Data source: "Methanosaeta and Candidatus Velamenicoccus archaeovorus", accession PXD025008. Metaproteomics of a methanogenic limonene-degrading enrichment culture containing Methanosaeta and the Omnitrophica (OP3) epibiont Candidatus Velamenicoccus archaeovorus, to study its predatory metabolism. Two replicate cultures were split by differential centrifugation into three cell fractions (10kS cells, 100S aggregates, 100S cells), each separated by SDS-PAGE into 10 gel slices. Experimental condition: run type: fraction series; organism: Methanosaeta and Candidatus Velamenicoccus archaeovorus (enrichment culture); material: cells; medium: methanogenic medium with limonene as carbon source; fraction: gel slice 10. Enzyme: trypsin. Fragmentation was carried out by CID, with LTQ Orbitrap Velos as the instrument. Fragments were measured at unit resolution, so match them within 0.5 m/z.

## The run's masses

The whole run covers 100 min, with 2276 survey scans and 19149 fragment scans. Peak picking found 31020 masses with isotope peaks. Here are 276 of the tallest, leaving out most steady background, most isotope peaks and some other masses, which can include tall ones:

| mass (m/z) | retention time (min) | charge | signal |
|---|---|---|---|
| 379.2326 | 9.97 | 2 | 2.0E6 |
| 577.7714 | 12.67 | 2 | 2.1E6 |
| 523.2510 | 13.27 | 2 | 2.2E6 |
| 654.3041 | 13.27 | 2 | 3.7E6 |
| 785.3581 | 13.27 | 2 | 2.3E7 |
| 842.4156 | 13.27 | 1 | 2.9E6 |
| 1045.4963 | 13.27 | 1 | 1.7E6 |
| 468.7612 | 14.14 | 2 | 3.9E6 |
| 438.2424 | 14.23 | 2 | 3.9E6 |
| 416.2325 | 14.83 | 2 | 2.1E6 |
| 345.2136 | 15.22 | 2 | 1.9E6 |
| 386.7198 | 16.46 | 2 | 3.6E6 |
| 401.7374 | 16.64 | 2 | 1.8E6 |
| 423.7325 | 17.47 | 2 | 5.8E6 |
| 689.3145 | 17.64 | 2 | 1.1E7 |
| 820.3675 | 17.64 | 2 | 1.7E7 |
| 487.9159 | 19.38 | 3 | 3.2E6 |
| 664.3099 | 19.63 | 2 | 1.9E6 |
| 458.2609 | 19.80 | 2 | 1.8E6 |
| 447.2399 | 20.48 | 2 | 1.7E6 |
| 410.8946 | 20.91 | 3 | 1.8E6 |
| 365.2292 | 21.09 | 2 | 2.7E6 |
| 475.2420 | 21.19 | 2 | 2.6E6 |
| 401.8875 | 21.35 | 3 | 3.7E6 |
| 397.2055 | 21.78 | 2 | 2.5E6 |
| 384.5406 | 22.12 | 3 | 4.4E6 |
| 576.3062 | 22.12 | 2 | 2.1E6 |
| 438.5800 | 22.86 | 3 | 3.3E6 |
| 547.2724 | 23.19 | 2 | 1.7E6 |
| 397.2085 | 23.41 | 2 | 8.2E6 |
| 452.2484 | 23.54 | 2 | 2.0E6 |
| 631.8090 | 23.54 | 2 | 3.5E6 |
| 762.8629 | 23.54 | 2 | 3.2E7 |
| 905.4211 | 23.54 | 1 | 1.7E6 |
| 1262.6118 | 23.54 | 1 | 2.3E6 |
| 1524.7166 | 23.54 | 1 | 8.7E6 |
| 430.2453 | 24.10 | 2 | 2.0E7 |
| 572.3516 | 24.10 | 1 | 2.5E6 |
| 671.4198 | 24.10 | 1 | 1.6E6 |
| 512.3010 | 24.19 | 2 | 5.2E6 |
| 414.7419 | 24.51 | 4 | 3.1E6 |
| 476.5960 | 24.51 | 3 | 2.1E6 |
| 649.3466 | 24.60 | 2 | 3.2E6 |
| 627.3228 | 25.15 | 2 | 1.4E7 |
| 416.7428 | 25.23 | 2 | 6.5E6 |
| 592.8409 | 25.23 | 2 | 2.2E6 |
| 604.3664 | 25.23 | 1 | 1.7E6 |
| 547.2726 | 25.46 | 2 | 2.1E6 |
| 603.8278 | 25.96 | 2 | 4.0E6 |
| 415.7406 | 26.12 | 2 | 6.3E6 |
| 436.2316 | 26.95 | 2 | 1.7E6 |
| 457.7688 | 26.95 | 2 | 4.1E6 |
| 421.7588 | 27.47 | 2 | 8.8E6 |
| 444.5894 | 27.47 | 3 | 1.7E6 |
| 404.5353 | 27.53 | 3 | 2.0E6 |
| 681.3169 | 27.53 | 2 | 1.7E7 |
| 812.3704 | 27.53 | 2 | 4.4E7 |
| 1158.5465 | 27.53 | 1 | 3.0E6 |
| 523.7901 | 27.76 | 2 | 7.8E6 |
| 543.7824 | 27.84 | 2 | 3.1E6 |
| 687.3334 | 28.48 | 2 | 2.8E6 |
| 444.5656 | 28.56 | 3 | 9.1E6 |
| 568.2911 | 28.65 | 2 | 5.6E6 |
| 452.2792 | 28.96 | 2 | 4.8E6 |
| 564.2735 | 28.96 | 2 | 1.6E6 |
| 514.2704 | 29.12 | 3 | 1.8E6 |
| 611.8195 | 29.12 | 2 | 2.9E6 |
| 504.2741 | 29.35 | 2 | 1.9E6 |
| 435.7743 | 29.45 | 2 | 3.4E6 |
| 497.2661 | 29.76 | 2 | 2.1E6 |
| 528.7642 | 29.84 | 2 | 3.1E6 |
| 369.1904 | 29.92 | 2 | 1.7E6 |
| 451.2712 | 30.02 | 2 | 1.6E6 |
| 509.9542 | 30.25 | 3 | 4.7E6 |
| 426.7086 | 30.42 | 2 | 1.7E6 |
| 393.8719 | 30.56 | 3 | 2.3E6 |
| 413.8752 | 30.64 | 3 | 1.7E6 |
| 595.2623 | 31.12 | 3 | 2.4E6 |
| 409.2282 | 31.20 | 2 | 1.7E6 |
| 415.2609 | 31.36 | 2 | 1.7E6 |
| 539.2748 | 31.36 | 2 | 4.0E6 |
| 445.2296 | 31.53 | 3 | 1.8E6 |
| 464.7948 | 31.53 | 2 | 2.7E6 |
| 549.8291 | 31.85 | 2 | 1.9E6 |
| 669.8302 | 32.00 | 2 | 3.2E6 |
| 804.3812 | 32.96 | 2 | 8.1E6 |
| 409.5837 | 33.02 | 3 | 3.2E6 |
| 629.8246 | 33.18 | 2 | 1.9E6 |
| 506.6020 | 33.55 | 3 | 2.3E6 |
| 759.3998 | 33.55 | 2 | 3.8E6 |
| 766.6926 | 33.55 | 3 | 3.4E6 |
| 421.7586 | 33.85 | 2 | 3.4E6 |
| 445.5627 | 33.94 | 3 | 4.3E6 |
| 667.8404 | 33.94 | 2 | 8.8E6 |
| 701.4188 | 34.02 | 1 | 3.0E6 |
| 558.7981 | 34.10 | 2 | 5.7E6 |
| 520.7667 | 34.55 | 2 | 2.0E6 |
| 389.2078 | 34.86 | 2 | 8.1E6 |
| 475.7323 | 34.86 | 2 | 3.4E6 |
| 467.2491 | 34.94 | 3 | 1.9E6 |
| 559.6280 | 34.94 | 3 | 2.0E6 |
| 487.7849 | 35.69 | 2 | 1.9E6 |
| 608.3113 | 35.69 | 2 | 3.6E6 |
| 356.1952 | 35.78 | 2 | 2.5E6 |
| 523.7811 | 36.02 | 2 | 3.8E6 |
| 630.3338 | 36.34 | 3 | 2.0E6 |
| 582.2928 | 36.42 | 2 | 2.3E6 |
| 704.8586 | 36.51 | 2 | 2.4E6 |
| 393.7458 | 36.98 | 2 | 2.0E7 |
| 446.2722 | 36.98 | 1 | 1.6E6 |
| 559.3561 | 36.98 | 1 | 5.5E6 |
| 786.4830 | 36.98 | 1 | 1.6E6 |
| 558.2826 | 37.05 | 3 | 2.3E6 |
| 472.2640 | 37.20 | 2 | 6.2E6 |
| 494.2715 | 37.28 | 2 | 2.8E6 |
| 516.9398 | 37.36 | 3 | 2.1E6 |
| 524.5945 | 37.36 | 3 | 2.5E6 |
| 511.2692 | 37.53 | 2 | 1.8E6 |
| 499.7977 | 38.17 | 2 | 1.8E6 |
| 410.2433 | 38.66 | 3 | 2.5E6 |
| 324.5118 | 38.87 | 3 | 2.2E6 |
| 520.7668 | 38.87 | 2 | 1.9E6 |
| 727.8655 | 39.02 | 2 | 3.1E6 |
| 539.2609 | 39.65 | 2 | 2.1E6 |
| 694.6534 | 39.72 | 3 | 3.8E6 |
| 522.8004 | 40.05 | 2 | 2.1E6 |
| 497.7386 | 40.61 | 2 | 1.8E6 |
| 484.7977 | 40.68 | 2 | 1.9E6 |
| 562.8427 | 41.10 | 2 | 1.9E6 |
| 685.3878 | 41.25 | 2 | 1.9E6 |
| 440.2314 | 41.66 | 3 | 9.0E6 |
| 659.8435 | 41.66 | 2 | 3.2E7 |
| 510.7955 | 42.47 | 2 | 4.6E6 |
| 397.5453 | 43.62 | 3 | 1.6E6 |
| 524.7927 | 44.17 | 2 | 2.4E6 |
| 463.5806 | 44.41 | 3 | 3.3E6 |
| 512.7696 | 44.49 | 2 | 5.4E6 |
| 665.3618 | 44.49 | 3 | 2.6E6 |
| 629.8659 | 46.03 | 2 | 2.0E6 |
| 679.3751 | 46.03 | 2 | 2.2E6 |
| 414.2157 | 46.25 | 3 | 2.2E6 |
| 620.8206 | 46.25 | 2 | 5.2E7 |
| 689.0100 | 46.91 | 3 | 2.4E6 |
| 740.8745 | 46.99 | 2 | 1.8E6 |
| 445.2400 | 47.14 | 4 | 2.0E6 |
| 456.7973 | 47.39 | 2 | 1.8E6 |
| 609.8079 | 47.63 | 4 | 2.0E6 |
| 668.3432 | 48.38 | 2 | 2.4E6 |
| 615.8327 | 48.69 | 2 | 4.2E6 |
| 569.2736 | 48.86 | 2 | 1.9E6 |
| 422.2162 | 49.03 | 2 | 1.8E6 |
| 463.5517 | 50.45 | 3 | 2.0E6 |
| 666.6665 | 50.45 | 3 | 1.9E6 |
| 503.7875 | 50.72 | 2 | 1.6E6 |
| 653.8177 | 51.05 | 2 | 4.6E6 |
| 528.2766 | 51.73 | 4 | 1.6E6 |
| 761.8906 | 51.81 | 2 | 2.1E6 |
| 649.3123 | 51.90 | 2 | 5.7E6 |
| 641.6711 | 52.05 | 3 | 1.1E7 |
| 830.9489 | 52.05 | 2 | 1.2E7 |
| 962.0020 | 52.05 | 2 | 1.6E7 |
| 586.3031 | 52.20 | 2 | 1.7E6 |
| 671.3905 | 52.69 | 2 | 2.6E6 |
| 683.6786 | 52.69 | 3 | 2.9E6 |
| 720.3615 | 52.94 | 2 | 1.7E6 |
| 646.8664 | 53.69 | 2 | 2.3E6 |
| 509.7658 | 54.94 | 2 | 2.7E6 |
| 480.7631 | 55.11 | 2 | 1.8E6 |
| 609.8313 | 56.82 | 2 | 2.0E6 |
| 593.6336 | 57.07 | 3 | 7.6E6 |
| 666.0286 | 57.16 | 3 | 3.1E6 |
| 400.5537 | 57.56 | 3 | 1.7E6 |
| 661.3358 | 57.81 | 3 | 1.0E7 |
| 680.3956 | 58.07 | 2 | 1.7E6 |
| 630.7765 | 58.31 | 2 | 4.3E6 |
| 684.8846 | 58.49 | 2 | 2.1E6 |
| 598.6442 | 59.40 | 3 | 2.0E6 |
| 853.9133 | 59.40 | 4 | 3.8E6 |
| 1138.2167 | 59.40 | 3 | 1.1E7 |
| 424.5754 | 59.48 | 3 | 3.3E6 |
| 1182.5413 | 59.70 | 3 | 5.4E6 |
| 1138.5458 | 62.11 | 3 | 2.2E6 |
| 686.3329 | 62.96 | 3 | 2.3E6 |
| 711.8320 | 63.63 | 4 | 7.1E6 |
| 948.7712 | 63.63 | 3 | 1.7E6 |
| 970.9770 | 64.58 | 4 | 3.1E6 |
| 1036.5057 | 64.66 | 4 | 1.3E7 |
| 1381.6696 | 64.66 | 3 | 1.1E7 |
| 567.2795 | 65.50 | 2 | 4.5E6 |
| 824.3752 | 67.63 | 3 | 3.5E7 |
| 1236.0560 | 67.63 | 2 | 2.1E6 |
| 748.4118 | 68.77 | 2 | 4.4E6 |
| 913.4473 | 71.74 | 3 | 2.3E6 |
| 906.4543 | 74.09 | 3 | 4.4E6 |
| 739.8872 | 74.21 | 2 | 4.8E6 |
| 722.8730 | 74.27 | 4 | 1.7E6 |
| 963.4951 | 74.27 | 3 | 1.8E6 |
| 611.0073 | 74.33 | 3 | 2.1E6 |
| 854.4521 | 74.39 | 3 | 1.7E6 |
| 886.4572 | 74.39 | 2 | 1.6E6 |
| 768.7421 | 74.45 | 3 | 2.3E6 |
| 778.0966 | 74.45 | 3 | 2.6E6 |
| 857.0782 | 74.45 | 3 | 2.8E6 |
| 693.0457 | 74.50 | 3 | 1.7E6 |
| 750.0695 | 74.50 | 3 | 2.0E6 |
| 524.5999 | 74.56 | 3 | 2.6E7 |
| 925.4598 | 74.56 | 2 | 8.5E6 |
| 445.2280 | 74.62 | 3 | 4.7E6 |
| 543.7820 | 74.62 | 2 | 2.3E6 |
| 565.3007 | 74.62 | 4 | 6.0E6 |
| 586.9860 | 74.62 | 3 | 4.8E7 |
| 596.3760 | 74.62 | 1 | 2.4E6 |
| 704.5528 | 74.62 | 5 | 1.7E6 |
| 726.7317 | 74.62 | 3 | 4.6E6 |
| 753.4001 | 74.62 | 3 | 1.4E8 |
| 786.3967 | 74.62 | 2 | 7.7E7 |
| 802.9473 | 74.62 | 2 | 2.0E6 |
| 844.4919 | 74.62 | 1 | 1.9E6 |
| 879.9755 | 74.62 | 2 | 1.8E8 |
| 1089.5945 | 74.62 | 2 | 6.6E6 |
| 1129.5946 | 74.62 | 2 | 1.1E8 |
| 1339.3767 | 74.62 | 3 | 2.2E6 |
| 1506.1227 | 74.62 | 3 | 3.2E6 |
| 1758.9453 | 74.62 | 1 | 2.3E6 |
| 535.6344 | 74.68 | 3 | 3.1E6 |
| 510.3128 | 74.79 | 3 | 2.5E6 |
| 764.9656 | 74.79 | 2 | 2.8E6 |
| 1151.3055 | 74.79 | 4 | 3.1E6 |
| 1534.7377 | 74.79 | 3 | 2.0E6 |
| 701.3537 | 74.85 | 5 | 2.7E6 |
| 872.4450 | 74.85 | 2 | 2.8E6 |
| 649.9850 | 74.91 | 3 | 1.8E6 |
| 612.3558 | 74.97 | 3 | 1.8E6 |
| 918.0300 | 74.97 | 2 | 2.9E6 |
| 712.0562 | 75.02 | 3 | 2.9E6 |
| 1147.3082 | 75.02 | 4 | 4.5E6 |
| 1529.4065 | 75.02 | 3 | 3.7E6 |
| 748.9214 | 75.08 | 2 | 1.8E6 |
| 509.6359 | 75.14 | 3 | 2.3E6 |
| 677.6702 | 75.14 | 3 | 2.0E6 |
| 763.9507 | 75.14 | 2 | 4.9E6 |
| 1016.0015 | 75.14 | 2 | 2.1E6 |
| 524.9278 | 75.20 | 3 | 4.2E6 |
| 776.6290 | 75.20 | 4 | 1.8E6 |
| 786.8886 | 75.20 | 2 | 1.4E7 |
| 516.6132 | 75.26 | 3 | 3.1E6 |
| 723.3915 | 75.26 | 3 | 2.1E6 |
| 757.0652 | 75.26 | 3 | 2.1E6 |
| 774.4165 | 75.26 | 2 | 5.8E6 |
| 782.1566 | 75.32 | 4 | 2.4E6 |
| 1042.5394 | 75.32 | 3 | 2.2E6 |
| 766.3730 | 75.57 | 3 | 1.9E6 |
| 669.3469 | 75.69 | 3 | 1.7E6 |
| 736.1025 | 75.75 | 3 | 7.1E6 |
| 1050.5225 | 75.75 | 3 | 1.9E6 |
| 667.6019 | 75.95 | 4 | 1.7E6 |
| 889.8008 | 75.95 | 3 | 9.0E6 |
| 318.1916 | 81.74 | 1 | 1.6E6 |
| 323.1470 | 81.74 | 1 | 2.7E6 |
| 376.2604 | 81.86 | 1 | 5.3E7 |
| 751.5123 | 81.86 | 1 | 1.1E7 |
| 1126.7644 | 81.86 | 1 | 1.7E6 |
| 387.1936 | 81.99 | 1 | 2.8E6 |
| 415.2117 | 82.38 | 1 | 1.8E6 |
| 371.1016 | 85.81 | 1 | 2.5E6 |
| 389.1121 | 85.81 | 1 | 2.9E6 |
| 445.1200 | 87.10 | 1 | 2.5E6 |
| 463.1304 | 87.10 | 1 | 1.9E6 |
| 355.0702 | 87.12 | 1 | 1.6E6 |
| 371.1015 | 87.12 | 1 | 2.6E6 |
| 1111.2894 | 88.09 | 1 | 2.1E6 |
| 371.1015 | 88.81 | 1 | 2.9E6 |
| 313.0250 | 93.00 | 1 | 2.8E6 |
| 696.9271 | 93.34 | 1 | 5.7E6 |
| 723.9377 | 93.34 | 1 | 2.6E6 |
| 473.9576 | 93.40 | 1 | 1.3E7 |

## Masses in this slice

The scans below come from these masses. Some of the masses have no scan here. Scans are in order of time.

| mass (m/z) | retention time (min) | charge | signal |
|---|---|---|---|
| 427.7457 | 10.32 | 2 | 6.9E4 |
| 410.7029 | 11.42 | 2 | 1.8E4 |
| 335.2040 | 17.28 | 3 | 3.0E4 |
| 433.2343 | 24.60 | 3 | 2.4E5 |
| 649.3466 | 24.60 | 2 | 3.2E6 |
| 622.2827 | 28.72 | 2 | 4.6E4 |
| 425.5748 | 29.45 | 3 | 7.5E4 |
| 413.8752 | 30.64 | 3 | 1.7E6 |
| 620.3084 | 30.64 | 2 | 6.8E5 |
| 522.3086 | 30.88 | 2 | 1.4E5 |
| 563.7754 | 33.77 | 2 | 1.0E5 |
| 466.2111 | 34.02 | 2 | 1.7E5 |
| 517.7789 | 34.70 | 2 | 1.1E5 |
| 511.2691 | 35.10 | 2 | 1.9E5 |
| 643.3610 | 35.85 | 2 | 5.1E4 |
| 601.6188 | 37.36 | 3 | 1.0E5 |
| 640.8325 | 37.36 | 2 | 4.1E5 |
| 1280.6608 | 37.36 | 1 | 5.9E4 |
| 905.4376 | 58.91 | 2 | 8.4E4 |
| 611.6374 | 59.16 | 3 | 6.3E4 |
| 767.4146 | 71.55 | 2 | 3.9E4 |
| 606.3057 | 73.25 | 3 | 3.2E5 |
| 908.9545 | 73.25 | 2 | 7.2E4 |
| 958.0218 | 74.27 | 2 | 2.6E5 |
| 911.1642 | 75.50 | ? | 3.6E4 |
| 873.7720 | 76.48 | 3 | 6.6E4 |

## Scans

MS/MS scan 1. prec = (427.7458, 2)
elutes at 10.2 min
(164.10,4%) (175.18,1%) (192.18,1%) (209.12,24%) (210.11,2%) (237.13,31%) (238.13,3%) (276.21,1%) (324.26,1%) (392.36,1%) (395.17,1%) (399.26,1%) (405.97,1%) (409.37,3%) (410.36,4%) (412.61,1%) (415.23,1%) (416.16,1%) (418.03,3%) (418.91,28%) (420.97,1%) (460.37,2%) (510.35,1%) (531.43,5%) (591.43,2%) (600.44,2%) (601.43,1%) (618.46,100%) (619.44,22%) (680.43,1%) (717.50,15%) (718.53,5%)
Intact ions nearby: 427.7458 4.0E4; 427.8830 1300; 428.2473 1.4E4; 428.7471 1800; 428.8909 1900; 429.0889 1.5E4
Annotation: 531.43 y5, 618.46 y6 +S, 717.50 y7 +V, 237.13 b2 +HV, 209.12 a2, 418.91 prec-H2O^2+, 619.44 y6 iso1, 718.53 y7 iso1
Candidate sequences: {"HVSATLAR": "99%"}

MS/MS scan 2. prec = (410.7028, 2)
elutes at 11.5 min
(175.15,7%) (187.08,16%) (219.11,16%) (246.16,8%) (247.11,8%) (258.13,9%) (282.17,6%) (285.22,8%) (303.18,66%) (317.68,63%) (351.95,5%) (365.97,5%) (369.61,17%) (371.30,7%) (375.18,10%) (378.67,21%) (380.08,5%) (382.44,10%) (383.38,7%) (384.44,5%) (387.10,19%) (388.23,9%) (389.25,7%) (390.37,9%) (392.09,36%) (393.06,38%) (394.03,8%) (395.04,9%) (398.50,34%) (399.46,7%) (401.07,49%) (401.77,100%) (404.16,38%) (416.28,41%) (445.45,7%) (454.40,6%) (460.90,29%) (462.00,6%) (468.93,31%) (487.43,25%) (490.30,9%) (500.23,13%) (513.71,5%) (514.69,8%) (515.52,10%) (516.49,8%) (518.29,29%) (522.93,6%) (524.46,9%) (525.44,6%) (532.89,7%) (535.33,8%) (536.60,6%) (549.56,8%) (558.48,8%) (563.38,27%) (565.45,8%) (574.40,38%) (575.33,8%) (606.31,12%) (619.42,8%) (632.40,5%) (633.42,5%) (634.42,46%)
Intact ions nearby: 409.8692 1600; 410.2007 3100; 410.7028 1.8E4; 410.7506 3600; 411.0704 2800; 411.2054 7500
Annotation: 175.15 y1 +R, 246.16 y2 +A, 303.18 y3 +G, 416.28 y4 +I, 563.38 y5 +M(+15.99), 282.17 y5^2+, 634.42 y6 +A, 317.68 y6^2+, 375.18 y7^2+ +D, 187.08 b2 +AD, 258.13 b3 +A, 518.29 b5 +M(+15.99)I, 285.22 y3-H2O, 387.10 b4-H2O, 500.23 b5-H2O, 490.30 a5, 401.77 prec-H2O^2+
Candidate sequences: {"ADAM(+15.99)IGAR": "99%"}

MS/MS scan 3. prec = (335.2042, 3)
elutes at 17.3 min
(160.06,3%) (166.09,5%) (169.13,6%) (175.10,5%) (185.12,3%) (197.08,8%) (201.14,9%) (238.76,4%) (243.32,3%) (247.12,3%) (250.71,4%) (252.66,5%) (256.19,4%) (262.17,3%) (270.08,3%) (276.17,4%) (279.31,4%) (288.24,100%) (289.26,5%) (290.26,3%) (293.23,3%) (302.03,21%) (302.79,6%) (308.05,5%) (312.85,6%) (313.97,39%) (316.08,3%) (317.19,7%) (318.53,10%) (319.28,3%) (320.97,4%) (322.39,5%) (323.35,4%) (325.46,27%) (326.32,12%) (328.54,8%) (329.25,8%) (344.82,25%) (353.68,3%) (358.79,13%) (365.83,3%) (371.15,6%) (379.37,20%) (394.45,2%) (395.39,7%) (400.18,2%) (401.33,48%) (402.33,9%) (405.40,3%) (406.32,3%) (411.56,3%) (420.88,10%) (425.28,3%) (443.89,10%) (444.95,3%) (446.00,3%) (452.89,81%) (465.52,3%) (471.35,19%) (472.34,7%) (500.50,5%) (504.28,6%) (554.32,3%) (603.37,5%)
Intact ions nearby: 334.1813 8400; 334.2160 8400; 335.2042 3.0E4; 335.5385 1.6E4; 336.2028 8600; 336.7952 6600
Annotation: 175.10 y1 +R, 288.24 y2 +I, 401.33 y3 +L, 201.14 y3^2+, 379.37 y6^2+ +KEV, 452.89 y7^2+ +M(+15.99), 247.12 b2 +VM(+15.99), 504.28 b4 +KE, 603.37 b5 +V, 358.79 b6^2+ +L, 443.89 y7-H2O^2+, 402.33 y3 iso1
Candidate sequences: {"VM(+15.99)KEVLIR": "99%"}

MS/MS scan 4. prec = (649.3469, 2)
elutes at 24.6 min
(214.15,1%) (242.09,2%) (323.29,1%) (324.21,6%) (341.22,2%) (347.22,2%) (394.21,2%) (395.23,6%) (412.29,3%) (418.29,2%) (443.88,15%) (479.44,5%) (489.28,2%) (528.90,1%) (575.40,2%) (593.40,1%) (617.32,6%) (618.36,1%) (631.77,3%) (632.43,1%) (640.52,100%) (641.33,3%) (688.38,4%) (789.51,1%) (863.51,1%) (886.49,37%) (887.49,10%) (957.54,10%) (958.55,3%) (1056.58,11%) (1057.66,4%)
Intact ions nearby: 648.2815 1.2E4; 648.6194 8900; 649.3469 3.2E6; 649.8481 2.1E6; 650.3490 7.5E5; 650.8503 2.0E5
Annotation: 347.22 y3 +GDR, 418.29 y4 +A, 489.28 y5 +A, 617.32 y7 +GA, 688.38 y8 +A, 886.49 y10 +PT, 443.88 y10^2+, 957.54 y11 +A, 479.44 y11^2+, 1056.58 y12 +V, 341.22 b3 +QIV, 412.29 b4 +A, 323.29 b3-H2O, 324.21 b3-NH3, 394.21 b4-H2O, 395.23 b4-NH3, 593.40 b6-NH3, 863.51 b10-NH3, 214.15 a2, 640.52 prec-H2O^2+, 618.36 y7 iso1, 887.49 y10 iso1, 958.55 y11 iso1, 1057.66 y12 iso1
Candidate sequences: {"QIVAPTAGAAAGDR": "99%"}

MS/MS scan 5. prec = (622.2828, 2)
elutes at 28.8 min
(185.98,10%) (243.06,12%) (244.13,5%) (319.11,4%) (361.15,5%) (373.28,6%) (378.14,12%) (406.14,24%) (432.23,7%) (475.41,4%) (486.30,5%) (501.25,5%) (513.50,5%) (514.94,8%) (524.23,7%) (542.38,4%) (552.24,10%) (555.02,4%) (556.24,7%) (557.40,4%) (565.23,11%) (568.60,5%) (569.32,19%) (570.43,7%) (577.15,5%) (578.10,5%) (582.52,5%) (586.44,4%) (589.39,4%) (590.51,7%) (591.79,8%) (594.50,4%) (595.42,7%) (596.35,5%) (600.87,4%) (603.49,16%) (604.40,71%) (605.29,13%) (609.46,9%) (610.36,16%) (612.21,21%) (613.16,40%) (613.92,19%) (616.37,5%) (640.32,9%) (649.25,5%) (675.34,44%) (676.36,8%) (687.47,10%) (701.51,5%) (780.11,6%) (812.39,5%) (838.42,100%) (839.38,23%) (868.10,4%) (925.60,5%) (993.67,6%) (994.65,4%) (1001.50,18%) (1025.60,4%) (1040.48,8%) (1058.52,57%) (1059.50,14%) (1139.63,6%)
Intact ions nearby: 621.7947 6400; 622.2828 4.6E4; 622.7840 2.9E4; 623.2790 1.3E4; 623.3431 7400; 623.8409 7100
Annotation: 319.11 y3 +DGK, 432.23 y4 +I, 604.40 y6 +GD, 675.34 y7 +A, 838.42 y8 +Y, 1001.50 y9 +Y, 501.25 y9^2+, 1058.52 y10 +G, 565.23 y11^2+ +A, 185.98 b2 +NA, 243.06 b3 +G, 406.14 b4 +Y, 569.32 b5 +Y, 640.32 b6 +A, 812.39 b8 +GD, 1040.48 b10 +ID, 552.24 b5-NH3, 378.14 a4, 613.16 prec-H2O^2+, 570.43 b5 iso1, 605.29 y6 iso1, 676.36 y7 iso1, 839.38 y8 iso1, 1059.50 y10 iso1
Candidate sequences: {"NAGYYAGDIDGK": "99%"}

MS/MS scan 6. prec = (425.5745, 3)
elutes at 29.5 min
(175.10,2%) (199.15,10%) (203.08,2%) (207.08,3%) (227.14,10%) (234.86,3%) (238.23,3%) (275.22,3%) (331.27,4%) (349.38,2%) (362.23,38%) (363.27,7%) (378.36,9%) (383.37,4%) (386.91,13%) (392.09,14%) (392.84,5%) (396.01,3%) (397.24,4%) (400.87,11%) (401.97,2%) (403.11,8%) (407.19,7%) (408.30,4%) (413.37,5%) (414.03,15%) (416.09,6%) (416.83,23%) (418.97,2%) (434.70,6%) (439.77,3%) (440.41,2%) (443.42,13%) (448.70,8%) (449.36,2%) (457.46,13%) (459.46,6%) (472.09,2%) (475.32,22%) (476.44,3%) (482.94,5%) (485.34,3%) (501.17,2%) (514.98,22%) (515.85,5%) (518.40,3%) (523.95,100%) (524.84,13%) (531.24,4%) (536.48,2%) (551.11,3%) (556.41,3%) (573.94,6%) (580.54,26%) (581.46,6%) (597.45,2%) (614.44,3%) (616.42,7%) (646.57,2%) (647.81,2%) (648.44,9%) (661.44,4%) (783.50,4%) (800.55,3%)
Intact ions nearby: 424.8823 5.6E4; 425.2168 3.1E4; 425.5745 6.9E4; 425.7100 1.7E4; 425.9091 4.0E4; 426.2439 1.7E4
Annotation: 275.22 y3 +AGK, 362.23 y4 +S, 475.32 y5 +I, 238.23 y5^2+, 661.44 y6 +W, 331.27 y6^2+, 573.94 y10^2+, 485.34 b4, 614.44 b5 +E, 800.55 b6 +W, 400.87 b6^2+, 457.46 b7^2+ +I, 386.91 y7-H2O^2+, 448.70 b7-NH3^2+ or b7-H2O^2+, 363.27 y4 iso1, 476.44 y5 iso1
Candidate sequences: {"KKIDEWISAGK": "99%"}

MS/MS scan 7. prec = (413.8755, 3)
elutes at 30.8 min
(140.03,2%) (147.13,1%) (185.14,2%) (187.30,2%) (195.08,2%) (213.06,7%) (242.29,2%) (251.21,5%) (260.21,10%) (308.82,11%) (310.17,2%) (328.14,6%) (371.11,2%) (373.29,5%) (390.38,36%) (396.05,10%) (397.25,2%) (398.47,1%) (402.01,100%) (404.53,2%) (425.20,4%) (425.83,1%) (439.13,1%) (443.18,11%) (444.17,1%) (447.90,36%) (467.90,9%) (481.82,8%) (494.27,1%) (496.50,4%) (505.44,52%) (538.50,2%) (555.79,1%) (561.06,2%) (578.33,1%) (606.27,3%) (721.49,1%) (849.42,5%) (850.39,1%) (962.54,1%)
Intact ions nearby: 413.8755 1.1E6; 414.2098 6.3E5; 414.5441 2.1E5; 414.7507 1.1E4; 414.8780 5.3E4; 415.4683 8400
Annotation: 260.21 y2 +IK, 373.29 y3 +I, 251.21 y4^2+ +K, 308.82 y5^2+ +D, 390.38 y6^2+ +Y, 447.90 y7^2+ +D, 505.44 y8^2+ +D, 496.50 y8-H2O^2+, 213.06 b2-H2O, 328.14 b3-H2O, 443.18 b4-H2O, 606.27 b5-H2O, 849.42 b7-H2O, 425.20 b7-H2O^2+, 481.82 b8-H2O^2+, 444.17 b4-H2O iso1, 850.39 b7-H2O iso1
Candidate sequences: {"ETDDYDKIIK": "99%"}

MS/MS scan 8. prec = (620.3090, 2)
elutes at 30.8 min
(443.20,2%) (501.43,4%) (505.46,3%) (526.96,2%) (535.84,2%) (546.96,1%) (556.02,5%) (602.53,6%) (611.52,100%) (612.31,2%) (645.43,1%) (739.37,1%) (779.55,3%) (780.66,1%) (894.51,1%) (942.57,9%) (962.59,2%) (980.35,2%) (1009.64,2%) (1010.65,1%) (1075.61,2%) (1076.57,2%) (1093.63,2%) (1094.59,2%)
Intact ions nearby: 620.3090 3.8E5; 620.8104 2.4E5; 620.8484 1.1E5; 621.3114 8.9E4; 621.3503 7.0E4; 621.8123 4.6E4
Annotation: 501.43 y4, 779.55 y6 +YD, 505.46 y8^2+ +DD, 556.02 y9^2+ +T, 739.37 b6, 980.35 b8 +KI, 443.20 b4-H2O, 962.59 b8-H2O, 1075.61 b9-H2O, 611.52 prec-H2O^2+, 780.66 y6 iso1
Candidate sequences: {"ETDDYDKIIK": "99%"}

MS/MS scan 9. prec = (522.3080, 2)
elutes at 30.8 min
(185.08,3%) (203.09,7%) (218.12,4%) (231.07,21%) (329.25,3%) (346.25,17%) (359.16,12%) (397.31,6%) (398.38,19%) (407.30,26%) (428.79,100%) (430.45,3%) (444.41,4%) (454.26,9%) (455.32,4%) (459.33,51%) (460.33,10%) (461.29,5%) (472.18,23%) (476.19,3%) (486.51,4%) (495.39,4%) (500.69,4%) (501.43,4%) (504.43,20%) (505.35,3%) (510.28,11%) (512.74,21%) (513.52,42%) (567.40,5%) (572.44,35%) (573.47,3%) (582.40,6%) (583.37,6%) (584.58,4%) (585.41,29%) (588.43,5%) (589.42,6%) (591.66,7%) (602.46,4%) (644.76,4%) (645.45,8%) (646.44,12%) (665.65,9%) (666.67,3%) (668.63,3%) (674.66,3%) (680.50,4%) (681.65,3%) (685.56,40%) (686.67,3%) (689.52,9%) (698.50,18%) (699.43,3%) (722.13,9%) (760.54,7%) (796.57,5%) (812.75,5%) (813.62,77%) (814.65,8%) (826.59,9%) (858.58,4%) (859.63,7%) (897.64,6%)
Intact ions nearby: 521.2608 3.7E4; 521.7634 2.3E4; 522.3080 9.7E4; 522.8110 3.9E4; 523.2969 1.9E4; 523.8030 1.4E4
Annotation: 218.12 y2 +AK, 346.25 y3 +Q, 459.33 y4 +L, 572.44 y5 +I, 685.56 y6 +L, 813.62 y7 +Q, 407.30 y7^2+, 231.07 b2 +TE, 359.16 b3 +Q, 585.41 b5 +LI, 698.50 b6 +L, 826.59 b7 +Q, 897.64 b8 +A, 329.25 y3-NH3, 796.57 y7-NH3, 454.26 b4-H2O, 567.40 b5-H2O, 680.50 b6-H2O, 203.09 a2, 472.18 b4 or y8^2+, 513.52 prec-H2O^2+, 460.33 y4 iso1, 573.47 y5 iso1, 686.67 y6 iso1, 699.43 b6 iso1, 814.65 y7 iso1
Candidate sequences: {"TEQLILQAK": "99%"}

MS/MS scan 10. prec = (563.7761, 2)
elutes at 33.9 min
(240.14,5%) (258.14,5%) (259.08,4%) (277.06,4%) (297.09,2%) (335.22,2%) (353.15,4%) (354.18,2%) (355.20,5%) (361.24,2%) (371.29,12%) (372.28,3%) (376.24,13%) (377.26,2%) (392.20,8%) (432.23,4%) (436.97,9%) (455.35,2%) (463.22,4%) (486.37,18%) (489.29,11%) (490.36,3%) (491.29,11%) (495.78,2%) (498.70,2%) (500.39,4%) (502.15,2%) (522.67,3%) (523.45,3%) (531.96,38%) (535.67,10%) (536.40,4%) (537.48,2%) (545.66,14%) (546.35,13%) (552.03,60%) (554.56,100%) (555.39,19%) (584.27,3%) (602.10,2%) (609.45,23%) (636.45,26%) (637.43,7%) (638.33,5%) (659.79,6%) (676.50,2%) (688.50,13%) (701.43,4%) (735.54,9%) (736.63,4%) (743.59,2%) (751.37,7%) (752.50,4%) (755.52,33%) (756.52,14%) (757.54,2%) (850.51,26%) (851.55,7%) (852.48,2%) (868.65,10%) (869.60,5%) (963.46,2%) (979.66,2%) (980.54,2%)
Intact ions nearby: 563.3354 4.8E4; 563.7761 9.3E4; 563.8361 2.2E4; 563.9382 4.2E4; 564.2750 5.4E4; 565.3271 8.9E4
Annotation: 376.24 y3 +TQK, 489.29 y4 +L, 636.45 y5 +F, 735.54 y6 +V, 850.51 y7 +D, 979.66 y8 +E, 277.06 b2 +M(+15.99)E, 392.20 b3 +D, 491.29 b4 +V, 638.33 b5 +F, 751.37 b6 +L, 852.48 b7 +T, 980.54 b8 +Q, 963.46 b8-NH3, 463.22 a4, 554.56 prec-H2O^2+, 377.26 y3 iso1, 637.43 y5 iso1, 736.63 y6 iso1, 752.50 b6 iso1, 851.55 y7 iso1
Candidate sequences: {"M(+15.99)EDVFLTQK": "99%"}

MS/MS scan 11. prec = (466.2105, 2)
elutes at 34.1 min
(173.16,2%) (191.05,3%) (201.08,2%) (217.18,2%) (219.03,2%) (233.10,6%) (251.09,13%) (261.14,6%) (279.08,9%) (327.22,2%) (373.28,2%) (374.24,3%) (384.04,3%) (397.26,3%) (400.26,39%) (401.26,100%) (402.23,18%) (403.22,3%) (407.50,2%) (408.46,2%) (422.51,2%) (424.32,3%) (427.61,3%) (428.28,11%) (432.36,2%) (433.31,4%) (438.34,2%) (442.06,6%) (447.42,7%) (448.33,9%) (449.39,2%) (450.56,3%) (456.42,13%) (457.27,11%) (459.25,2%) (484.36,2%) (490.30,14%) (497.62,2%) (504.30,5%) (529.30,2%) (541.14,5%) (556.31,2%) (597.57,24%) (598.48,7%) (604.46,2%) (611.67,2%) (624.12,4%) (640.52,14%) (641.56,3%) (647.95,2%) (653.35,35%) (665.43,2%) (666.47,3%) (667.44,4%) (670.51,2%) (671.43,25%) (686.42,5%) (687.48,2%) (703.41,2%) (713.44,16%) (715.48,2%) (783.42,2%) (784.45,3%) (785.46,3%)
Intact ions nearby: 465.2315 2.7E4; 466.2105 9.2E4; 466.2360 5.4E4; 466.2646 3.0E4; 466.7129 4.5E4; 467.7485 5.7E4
Annotation: 490.30 y4, 653.35 y5 +Y, 279.08 b2 +DY, 442.06 b3 +Y, 261.14 b2-H2O, 251.09 a2
Candidate sequences: {"DYYSLDR": "55%"}

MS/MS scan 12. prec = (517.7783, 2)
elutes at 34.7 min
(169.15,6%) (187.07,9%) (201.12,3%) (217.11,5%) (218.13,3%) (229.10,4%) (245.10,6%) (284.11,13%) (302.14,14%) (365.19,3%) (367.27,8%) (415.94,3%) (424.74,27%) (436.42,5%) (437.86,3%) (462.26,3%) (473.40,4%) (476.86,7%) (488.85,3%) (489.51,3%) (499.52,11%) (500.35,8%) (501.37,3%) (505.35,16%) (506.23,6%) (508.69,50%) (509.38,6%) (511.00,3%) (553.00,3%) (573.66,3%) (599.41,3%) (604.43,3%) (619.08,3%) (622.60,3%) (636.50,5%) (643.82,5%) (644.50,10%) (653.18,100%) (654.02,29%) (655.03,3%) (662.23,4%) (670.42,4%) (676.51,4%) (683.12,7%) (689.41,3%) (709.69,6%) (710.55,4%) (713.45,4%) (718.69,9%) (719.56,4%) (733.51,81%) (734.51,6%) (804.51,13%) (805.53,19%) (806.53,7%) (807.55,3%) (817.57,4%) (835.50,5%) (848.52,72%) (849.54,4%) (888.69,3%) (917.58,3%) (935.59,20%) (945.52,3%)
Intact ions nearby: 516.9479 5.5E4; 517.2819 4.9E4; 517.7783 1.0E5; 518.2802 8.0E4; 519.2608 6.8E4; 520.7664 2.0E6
Annotation: 365.19 y3 +FAK, 436.42 y4 +A, 636.50 y6 +SL, 733.51 y7 +P, 367.27 y7^2+, 848.52 y8 +D, 424.74 y8^2+, 935.59 y9 +S, 187.07 b2 +VS, 302.14 b3 +D, 599.41 b6 +PSL, 670.42 b7 +A, 817.57 b8 +F, 917.58 y9-H2O, 169.15 b2-H2O, 284.11 b3-H2O, 508.69 prec-H2O^2+, 734.51 y7 iso1, 849.54 y8 iso1
Candidate sequences: {"VSDPSLAFAK": "99%"}

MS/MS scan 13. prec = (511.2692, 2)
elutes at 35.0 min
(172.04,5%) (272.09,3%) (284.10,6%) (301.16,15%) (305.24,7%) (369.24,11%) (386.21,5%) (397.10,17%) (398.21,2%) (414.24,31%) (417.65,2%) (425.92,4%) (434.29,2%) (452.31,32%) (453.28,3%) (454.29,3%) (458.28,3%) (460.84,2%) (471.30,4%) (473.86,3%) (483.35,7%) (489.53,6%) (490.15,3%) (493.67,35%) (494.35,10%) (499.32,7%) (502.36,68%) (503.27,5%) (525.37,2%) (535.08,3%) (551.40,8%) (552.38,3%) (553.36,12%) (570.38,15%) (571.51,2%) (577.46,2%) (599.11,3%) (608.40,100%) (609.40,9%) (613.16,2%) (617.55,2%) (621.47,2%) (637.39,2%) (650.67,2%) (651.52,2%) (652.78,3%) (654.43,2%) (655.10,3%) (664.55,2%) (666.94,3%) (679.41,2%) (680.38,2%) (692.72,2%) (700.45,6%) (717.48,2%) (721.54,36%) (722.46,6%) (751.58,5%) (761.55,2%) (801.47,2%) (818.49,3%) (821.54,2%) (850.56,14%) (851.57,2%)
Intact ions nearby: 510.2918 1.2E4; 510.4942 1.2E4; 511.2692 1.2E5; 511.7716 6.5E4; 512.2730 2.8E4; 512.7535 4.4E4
Annotation: 305.24 y3 +TGK, 452.31 y4 +F, 551.40 y5 +V, 608.40 y6 +G, 721.54 y7 +I, 850.56 y8 +E, 172.04 b2 +GN, 301.16 b3 +E, 414.24 b4 +I, 471.30 b5 +G, 570.38 b6 +V, 717.48 b7 +F, 818.49 b8 +T, 434.29 y4-H2O, 284.10 b3-NH3, 397.10 b4-NH3, 454.29 b5-NH3, 553.36 b6-NH3, 700.45 b7-NH3, 801.47 b8-NH3, 386.21 a4, 502.36 prec-H2O^2+, 398.21 b4-NH3 iso1, 571.51 b6 iso1, 609.40 y6 iso1, 722.46 y7 iso1, 851.57 y8 iso1
Candidate sequences: {"GNEIGVFTGK": "99%"}

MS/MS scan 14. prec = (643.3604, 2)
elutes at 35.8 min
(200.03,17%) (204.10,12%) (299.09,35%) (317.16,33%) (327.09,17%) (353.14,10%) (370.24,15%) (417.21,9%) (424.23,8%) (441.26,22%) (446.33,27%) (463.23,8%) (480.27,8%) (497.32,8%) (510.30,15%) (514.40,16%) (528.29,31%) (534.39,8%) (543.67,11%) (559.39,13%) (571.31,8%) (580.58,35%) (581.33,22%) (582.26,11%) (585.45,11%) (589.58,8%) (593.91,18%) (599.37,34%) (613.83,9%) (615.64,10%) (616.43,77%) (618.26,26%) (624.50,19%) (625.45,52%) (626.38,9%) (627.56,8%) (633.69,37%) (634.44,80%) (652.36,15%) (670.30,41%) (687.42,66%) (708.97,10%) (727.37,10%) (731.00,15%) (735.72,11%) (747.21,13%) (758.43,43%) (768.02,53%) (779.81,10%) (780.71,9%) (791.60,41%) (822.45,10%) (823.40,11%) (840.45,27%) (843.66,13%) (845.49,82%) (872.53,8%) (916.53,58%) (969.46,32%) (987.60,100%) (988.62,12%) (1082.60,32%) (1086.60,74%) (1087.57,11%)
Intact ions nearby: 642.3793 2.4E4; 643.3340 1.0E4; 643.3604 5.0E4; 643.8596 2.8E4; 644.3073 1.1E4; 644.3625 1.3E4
Annotation: 204.10 y2 +GK, 317.16 y3 +L, 446.33 y4 +E, 559.39 y5 +L, 616.43 y6 +G, 687.42 y7 +A, 758.43 y8 +A, 845.49 y9 +S, 916.53 y10 +A, 987.60 y11 +A, 1086.60 y12 +V, 200.03 b2 +AQ, 299.09 b3 +V, 370.24 b4 +A, 441.26 b5 +A, 528.29 b6 +S, 599.37 b7 +A, 670.30 b8 +A, 727.37 b9 +G, 840.45 b10 +L, 969.46 b11 +E, 1082.60 b12 +L, 353.14 b4-NH3, 424.23 b5-NH3, 510.30 b6-H2O, 652.36 b8-H2O, 822.45 b10-H2O, 823.40 b10-NH3, 571.31 a7, 634.44 prec-H2O^2+, 988.62 y11 iso1, 1087.57 y12 iso1
Candidate sequences: {"AQVAASAAGLELGK": "99%"}

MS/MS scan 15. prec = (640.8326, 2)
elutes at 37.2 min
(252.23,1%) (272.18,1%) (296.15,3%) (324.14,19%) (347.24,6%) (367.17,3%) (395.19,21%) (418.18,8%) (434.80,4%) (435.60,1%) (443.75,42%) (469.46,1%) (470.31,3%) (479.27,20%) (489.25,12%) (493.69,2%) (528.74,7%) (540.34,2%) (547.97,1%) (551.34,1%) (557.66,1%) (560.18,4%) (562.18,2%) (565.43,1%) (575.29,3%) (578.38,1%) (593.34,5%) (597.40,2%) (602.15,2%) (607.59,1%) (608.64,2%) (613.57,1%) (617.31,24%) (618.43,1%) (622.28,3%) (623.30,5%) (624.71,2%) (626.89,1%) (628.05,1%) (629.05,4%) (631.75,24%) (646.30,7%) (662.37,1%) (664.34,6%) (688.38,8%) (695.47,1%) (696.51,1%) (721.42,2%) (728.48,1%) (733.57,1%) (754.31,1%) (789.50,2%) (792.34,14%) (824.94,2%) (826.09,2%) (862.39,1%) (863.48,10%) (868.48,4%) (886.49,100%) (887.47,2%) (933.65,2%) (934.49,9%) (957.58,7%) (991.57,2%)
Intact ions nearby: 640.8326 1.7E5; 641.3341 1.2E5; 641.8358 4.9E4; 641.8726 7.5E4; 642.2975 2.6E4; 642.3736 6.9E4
Against scan 4, the neutral mass is about 17.03 Da lighter. The peaks in common include scan 4's y4, y5, y7, y8, y10, y10^2+, y11 and y11^2+. Shifted by that mass: scan 4's b3 to 324.14, b4 to 395.19.
Annotation: 347.24 y3 +GDR, 418.18 y4 +A, 489.25 y5 +A, 560.18 y6 +A, 617.31 y7 +G, 688.38 y8 +A, 789.50 y9 +T, 886.49 y10 +P, 443.75 y10^2+, 957.58 y11 +A, 479.27 y11^2+, 528.74 y12^2+ +V, 324.14 b3 +(-17.03)-QIV, 395.19 b4 +A, 593.34 b6 +PT, 664.34 b7 +A, 721.42 b8 +G, 792.34 b9 +A, 863.48 b10 +A, 934.49 b11 +A, 868.48 y10-H2O, 575.29 b6-H2O, 646.30 b7-H2O, 296.15 a3, 367.17 a4, 631.75 prec-H2O^2+, 618.43 y7 iso1, 887.47 y10 iso1
Candidate sequences: {"(-17.03)-QIVAPTAGAAAGDR": "99%"}

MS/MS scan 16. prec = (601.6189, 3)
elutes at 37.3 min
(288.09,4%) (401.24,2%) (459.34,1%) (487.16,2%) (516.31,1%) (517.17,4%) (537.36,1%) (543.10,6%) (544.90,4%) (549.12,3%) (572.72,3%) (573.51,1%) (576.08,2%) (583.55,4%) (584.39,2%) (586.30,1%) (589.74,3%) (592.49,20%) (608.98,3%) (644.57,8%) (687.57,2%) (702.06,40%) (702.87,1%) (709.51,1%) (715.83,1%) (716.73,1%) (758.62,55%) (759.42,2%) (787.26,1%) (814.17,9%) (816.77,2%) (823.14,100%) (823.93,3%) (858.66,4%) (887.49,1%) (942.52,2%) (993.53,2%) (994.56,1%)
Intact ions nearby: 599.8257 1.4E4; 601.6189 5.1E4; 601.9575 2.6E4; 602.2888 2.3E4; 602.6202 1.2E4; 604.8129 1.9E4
Annotation: 544.90 y9^2+, 608.98 y10^2+ +Q, 644.57 y11^2+ +A, 702.06 y12^2+ +D, 758.62 y13^2+ +I, 823.14 y14^2+ +E, 549.12 y14^3+, 858.66 y15^2+ +A, 572.72 y15^3+, 288.09 b3 +SAE, 993.53 b9, 814.17 y14-H2O^2+, 994.56 b9 iso1
Candidate sequences: {"SAEIDAQDYYDKSVAK": "99%"}

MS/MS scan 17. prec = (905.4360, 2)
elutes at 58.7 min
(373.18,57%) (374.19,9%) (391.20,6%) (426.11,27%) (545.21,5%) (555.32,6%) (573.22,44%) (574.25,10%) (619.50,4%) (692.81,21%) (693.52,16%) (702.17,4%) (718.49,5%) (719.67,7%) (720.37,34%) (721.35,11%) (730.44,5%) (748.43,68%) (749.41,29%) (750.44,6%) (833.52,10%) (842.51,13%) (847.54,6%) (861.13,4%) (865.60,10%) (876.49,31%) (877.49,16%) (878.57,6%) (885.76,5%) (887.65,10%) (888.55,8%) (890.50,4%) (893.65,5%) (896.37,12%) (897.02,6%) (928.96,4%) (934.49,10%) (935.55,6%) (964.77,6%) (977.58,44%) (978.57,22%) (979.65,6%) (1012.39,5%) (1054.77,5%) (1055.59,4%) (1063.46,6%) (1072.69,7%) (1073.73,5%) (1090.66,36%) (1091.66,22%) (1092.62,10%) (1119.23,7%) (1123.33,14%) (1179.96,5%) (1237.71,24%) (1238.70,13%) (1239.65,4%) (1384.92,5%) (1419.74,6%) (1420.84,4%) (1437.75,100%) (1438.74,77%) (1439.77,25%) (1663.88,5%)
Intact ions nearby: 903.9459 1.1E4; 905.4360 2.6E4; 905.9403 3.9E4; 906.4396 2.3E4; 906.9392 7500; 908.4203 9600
Annotation: 373.18 y3 +PEK, 748.43 y6 +PYD, 876.49 y7 +K, 977.58 y8 +T, 1090.66 y9 +L, 1237.71 y10 +F, 619.50 y10^2+, 1384.92 y11 +F, 692.81 y11^2+, 426.11 b5, 573.22 b6 +F, 720.37 b7 +F, 833.52 b8 +L, 934.49 b9 +T, 1437.75 b13, 1663.88 b15 +PE, 730.44 y6-H2O, 1072.69 y9-H2O, 555.32 b6-H2O, 1419.74 b13-H2O, 545.21 a6, 896.37 prec-H2O^2+, 374.19 y3 iso1, 574.25 b6 iso1, 721.35 b7 iso1, 749.41 y6 iso1, 877.49 y7 iso1, 935.55 b9 iso1, 978.57 y8 iso1, 1073.73 y9-H2O iso1, 1091.66 y9 iso1, 1238.70 y10 iso1, 1438.74 b13 iso1
Candidate sequences: {"(-17.03)-QAGGEFFLTKPYDPEK": "99%"}

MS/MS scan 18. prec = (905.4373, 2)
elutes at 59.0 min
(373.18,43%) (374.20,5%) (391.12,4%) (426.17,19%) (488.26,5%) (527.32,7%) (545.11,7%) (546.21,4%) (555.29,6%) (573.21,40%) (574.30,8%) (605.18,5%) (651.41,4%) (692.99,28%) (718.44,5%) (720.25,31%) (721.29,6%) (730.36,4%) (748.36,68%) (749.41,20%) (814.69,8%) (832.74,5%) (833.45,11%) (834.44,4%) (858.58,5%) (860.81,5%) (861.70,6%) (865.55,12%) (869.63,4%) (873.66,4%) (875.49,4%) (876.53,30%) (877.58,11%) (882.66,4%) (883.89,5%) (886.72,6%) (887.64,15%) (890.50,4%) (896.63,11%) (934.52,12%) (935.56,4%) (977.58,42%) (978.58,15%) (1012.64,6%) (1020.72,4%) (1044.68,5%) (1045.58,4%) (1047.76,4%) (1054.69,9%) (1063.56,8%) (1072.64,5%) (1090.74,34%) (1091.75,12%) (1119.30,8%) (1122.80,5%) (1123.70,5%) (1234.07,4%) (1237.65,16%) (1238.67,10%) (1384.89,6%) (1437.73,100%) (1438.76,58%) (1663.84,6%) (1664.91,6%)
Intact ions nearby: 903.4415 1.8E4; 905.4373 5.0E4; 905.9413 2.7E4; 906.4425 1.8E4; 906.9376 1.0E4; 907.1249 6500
The same precursor as scan 17 and at about the same time. Recurring here: scan 17's y3, y6, y7, y8, y9, y10, y11 and y11^2+.
Annotation: 373.18 y3 +PEK, 488.26 y4 +D, 651.41 y5 +Y, 748.36 y6 +P, 876.53 y7 +K, 977.58 y8 +T, 1090.74 y9 +L, 1237.65 y10 +F, 1384.89 y11 +F, 692.99 y11^2+, 814.69 y14^2+ +GGE, 426.17 b5, 573.21 b6 +F, 720.25 b7 +F, 833.45 b8 +L, 934.52 b9 +T, 1437.73 b13, 1663.84 b15 +PE, 730.36 y6-H2O, 858.58 y7-H2O, 1072.64 y9-H2O, 555.29 b6-H2O, 1044.68 b10-H2O, 896.63 prec-H2O^2+, 374.20 y3 iso1, 574.30 b6 iso1, 721.29 b7 iso1, 749.41 y6 iso1, 834.44 b8 iso1, 877.58 y7 iso1, 935.56 b9 iso1, 978.58 y8 iso1, 1091.75 y9 iso1, 1238.67 y10 iso1, 1438.76 b13 iso1, 1664.91 b15 iso1
Candidate sequences: {"(-17.03)-QAGGEFFLTKPYDPEK": "99%"}

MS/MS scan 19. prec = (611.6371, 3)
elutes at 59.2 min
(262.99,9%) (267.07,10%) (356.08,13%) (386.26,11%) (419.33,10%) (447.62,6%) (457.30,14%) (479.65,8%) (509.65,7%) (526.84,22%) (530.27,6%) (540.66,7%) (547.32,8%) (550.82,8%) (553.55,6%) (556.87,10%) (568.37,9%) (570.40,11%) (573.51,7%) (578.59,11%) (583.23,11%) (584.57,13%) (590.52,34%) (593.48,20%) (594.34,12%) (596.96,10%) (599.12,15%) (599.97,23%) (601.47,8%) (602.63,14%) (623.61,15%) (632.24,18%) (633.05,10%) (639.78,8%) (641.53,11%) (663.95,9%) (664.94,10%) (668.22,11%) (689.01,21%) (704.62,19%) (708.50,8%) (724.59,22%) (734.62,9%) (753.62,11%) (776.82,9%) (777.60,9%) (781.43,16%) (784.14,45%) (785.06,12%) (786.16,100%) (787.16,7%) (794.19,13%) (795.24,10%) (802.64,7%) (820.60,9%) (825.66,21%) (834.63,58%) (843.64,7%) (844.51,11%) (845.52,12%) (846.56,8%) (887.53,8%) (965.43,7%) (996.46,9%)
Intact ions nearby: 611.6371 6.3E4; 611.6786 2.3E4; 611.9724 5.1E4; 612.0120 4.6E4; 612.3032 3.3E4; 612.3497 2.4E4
Annotation: 267.07 y2 +TF, 593.48 y5 +KVV, 708.50 y6 +D, 526.84 y9^2+ +KES, 704.62 y12^2+ +EII, 786.16 y13^2+ +Y, 573.51 y14^3+ +M(+15.99), 262.99 b2 +DM(+15.99), 668.22 b5 +YEI, 781.43 b6 +I, 734.62 b12^2+, 784.14 b13^2+ +V, 834.63 b14^2+ +T, 825.66 b14-H2O^2+
Candidate sequences: {"DM(+15.99)YEIIKESDKVVTF": "99%"}

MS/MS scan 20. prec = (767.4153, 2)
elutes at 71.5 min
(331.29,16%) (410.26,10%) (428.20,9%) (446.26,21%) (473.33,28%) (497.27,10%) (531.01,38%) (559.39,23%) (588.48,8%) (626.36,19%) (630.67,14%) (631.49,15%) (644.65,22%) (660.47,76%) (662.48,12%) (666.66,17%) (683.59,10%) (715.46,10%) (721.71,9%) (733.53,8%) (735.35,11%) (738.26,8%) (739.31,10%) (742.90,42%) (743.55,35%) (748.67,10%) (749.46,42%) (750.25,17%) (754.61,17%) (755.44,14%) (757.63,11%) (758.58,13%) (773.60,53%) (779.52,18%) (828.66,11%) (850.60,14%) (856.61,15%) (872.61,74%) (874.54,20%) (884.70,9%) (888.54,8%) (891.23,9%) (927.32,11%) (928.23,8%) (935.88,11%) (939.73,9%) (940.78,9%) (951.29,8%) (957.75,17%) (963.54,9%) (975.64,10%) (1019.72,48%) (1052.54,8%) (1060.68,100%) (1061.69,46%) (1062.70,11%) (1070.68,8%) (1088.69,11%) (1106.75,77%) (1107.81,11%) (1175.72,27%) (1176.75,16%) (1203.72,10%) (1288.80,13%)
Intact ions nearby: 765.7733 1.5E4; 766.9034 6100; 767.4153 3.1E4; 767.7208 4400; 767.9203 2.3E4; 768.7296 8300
Annotation: 446.26 y4, 779.52 y7 +DAM(+15.99), 850.60 y8 +A, 963.54 y9 +L, 1060.68 y10 +P, 531.01 y10^2+, 1175.72 y11 +D, 588.48 y11^2+, 1288.80 y12 +L, 473.33 b4, 683.59 b6 +PL, 754.61 b7 +A, 1061.69 y10 iso1, 1176.75 y11 iso1
Candidate sequences: {"MLLDPLADAM(+15.99)SVIK selected as M+1": "90%"}

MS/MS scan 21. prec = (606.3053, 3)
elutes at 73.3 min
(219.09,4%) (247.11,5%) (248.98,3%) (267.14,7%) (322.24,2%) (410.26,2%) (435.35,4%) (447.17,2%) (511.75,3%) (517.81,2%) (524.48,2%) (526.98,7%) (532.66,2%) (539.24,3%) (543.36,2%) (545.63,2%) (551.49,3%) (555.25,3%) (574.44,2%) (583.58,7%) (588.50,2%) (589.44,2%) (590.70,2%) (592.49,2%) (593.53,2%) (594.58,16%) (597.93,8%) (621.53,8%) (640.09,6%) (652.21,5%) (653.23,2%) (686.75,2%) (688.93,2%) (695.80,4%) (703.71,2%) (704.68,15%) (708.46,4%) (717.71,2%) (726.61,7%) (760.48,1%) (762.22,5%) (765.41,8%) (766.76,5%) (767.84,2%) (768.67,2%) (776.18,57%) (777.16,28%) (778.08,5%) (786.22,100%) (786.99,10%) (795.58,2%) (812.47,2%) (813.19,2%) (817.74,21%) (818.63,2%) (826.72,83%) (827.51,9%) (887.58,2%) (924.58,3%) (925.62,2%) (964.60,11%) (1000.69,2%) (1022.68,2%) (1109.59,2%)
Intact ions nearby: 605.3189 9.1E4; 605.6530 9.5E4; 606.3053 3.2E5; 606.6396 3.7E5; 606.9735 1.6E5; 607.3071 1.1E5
Compared with scan 19, the neutral mass is about 16.00 Da lighter. Shared peaks include that scan's y2, y5, y6, y9^2+, y12^2+ and y13^2+. Moved by the same mass, divided by the ion's charge: scan 19's b2 to 247.11, b5 to 652.21, b6 to 765.41, b12^2+ to 726.61, b13^2+ to 776.18.
Annotation: 267.14 y2 +TF, 593.53 y5 +KVV, 708.46 y6 +D, 924.58 y8 +ES, 526.98 y9^2+ +K, 583.58 y10^2+ +I, 640.09 y11^2+ +I, 704.68 y12^2+ +E, 786.22 y13^2+ +Y, 247.11 b2 +DM, 410.26 b3 +Y, 539.24 b4 +E, 652.21 b5 +I, 765.41 b6 +I, 511.75 b8^2+ +KE, 1109.59 b9 +S, 555.25 b9^2+, 726.61 b12^2+ +DKV, 776.18 b13^2+ +V, 826.72 b14^2+ +T, 219.09 a2, 817.74 b14-H2O^2+ or b14-NH3^2+, 653.23 b5 iso1, 925.62 y8 iso1
Candidate sequences: {"DMYEIIKESDKVVTF": "99%"}

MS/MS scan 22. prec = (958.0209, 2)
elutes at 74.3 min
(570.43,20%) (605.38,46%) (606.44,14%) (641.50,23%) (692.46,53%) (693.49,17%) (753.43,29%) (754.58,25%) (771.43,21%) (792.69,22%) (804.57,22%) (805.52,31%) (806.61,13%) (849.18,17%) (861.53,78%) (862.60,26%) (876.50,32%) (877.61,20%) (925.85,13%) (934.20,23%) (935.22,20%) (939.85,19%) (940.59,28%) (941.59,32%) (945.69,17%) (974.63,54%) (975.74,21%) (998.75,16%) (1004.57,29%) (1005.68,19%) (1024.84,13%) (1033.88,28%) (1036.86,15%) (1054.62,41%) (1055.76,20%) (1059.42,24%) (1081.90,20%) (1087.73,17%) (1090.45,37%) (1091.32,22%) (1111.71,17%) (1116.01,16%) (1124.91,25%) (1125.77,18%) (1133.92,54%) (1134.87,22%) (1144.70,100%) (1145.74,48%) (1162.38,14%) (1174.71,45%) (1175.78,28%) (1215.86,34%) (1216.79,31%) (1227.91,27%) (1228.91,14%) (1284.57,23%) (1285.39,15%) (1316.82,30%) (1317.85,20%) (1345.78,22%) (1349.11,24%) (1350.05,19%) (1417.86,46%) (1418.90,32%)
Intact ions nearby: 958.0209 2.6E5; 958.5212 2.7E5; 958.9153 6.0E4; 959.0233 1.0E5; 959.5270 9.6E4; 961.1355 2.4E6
Annotation: 570.43 y4, 641.50 y5 +A, 804.57 y6 +Y, 861.53 y7 +G, 974.63 y8 +L, 1087.73 y9 +I, 1144.70 y10 +G, 1215.86 y11 +A, 1316.82 y12 +T, 1417.86 y13 +T, 771.43 b9, 941.59 b11 +GI, 1054.62 b12 +L, 1111.71 b13 +G, 1345.78 b15 +YA, 753.43 b9-H2O, 862.60 y7 iso1, 975.74 y8 iso1, 1055.76 b12 iso1, 1145.74 y10 iso1, 1216.79 y11 iso1, 1317.85 y12 iso1, 1418.90 y13 iso1
Candidate sequences: {"AGQGAITTAGILGYAYFLK": "99%"}

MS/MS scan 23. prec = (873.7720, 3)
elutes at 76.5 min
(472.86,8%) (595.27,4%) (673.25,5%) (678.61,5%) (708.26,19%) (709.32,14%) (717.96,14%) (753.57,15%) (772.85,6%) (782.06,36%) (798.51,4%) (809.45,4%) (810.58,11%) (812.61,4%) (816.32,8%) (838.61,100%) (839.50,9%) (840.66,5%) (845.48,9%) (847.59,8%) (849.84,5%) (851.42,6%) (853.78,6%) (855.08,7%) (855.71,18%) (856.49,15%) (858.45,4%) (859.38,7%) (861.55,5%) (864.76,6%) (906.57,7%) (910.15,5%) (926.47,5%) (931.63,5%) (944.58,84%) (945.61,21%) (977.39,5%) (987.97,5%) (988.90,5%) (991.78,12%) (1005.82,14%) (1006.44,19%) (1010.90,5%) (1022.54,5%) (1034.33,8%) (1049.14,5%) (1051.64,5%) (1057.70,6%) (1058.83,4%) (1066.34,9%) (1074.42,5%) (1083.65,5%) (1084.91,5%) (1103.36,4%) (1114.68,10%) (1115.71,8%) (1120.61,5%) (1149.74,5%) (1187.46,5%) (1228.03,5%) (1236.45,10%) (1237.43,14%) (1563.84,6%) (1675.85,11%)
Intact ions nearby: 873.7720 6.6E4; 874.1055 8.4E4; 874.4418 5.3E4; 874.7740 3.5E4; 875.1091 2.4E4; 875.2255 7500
Annotation: 847.59 y7, 944.58 y8 +P, 472.86 y8^2+, 1057.70 y9 +L, 1114.68 y10 +G, 858.45 b7, 1120.61 b9 +YV, 717.96 b13^2+, 753.57 b14^2+ +A, 782.06 b15^2+ +G, 1675.85 b16 +L, 838.61 b16^2+, 1237.43 b23^2+, 945.61 y8 iso1, 1058.83 y9 iso1, 1115.71 y10 iso1
Candidate sequences: {"YGDVFFEYVATAAAGLPPFEDIVK": "90%"}

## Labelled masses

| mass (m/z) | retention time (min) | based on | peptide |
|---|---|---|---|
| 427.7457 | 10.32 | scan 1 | HVSATLAR |
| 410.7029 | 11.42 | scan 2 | ADAM(+15.99)IGAR |
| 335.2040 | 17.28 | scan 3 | VM(+15.99)KEVLIR |
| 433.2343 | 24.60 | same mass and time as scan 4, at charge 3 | QIVAPTAGAAAGDR |
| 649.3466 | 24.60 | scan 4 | QIVAPTAGAAAGDR |
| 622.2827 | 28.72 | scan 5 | NAGYYAGDIDGK |
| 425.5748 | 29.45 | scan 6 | KKIDEWISAGK |
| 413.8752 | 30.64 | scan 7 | ETDDYDKIIK |
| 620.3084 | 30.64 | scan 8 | ETDDYDKIIK |
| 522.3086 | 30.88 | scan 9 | TEQLILQAK |
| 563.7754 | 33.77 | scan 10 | M(+15.99)EDVFLTQK |
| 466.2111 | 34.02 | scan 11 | DYYSLDR (uncertain) |
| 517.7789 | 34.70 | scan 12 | VSDPSLAFAK |
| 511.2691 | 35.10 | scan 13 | GNEIGVFTGK |
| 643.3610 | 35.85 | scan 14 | AQVAASAAGLELGK |
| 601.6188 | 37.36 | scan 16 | SAEIDAQDYYDKSVAK |
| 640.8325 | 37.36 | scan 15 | (-17.03)-QIVAPTAGAAAGDR |
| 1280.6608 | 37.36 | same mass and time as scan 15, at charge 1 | (-17.03)-QIVAPTAGAAAGDR |
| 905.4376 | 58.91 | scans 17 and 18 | (-17.03)-QAGGEFFLTKPYDPEK |
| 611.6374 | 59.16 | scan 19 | DM(+15.99)YEIIKESDKVVTF |
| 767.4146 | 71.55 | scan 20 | MLLDPLADAM(+15.99)SVIK selected as M+1 |
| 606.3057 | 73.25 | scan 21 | DMYEIIKESDKVVTF |
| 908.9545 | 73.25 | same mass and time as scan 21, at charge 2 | DMYEIIKESDKVVTF |
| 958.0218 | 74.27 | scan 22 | AGQGAITTAGILGYAYFLK |
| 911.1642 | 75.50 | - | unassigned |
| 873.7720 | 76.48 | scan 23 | YGDVFFEYVATAAAGLPPFEDIVK |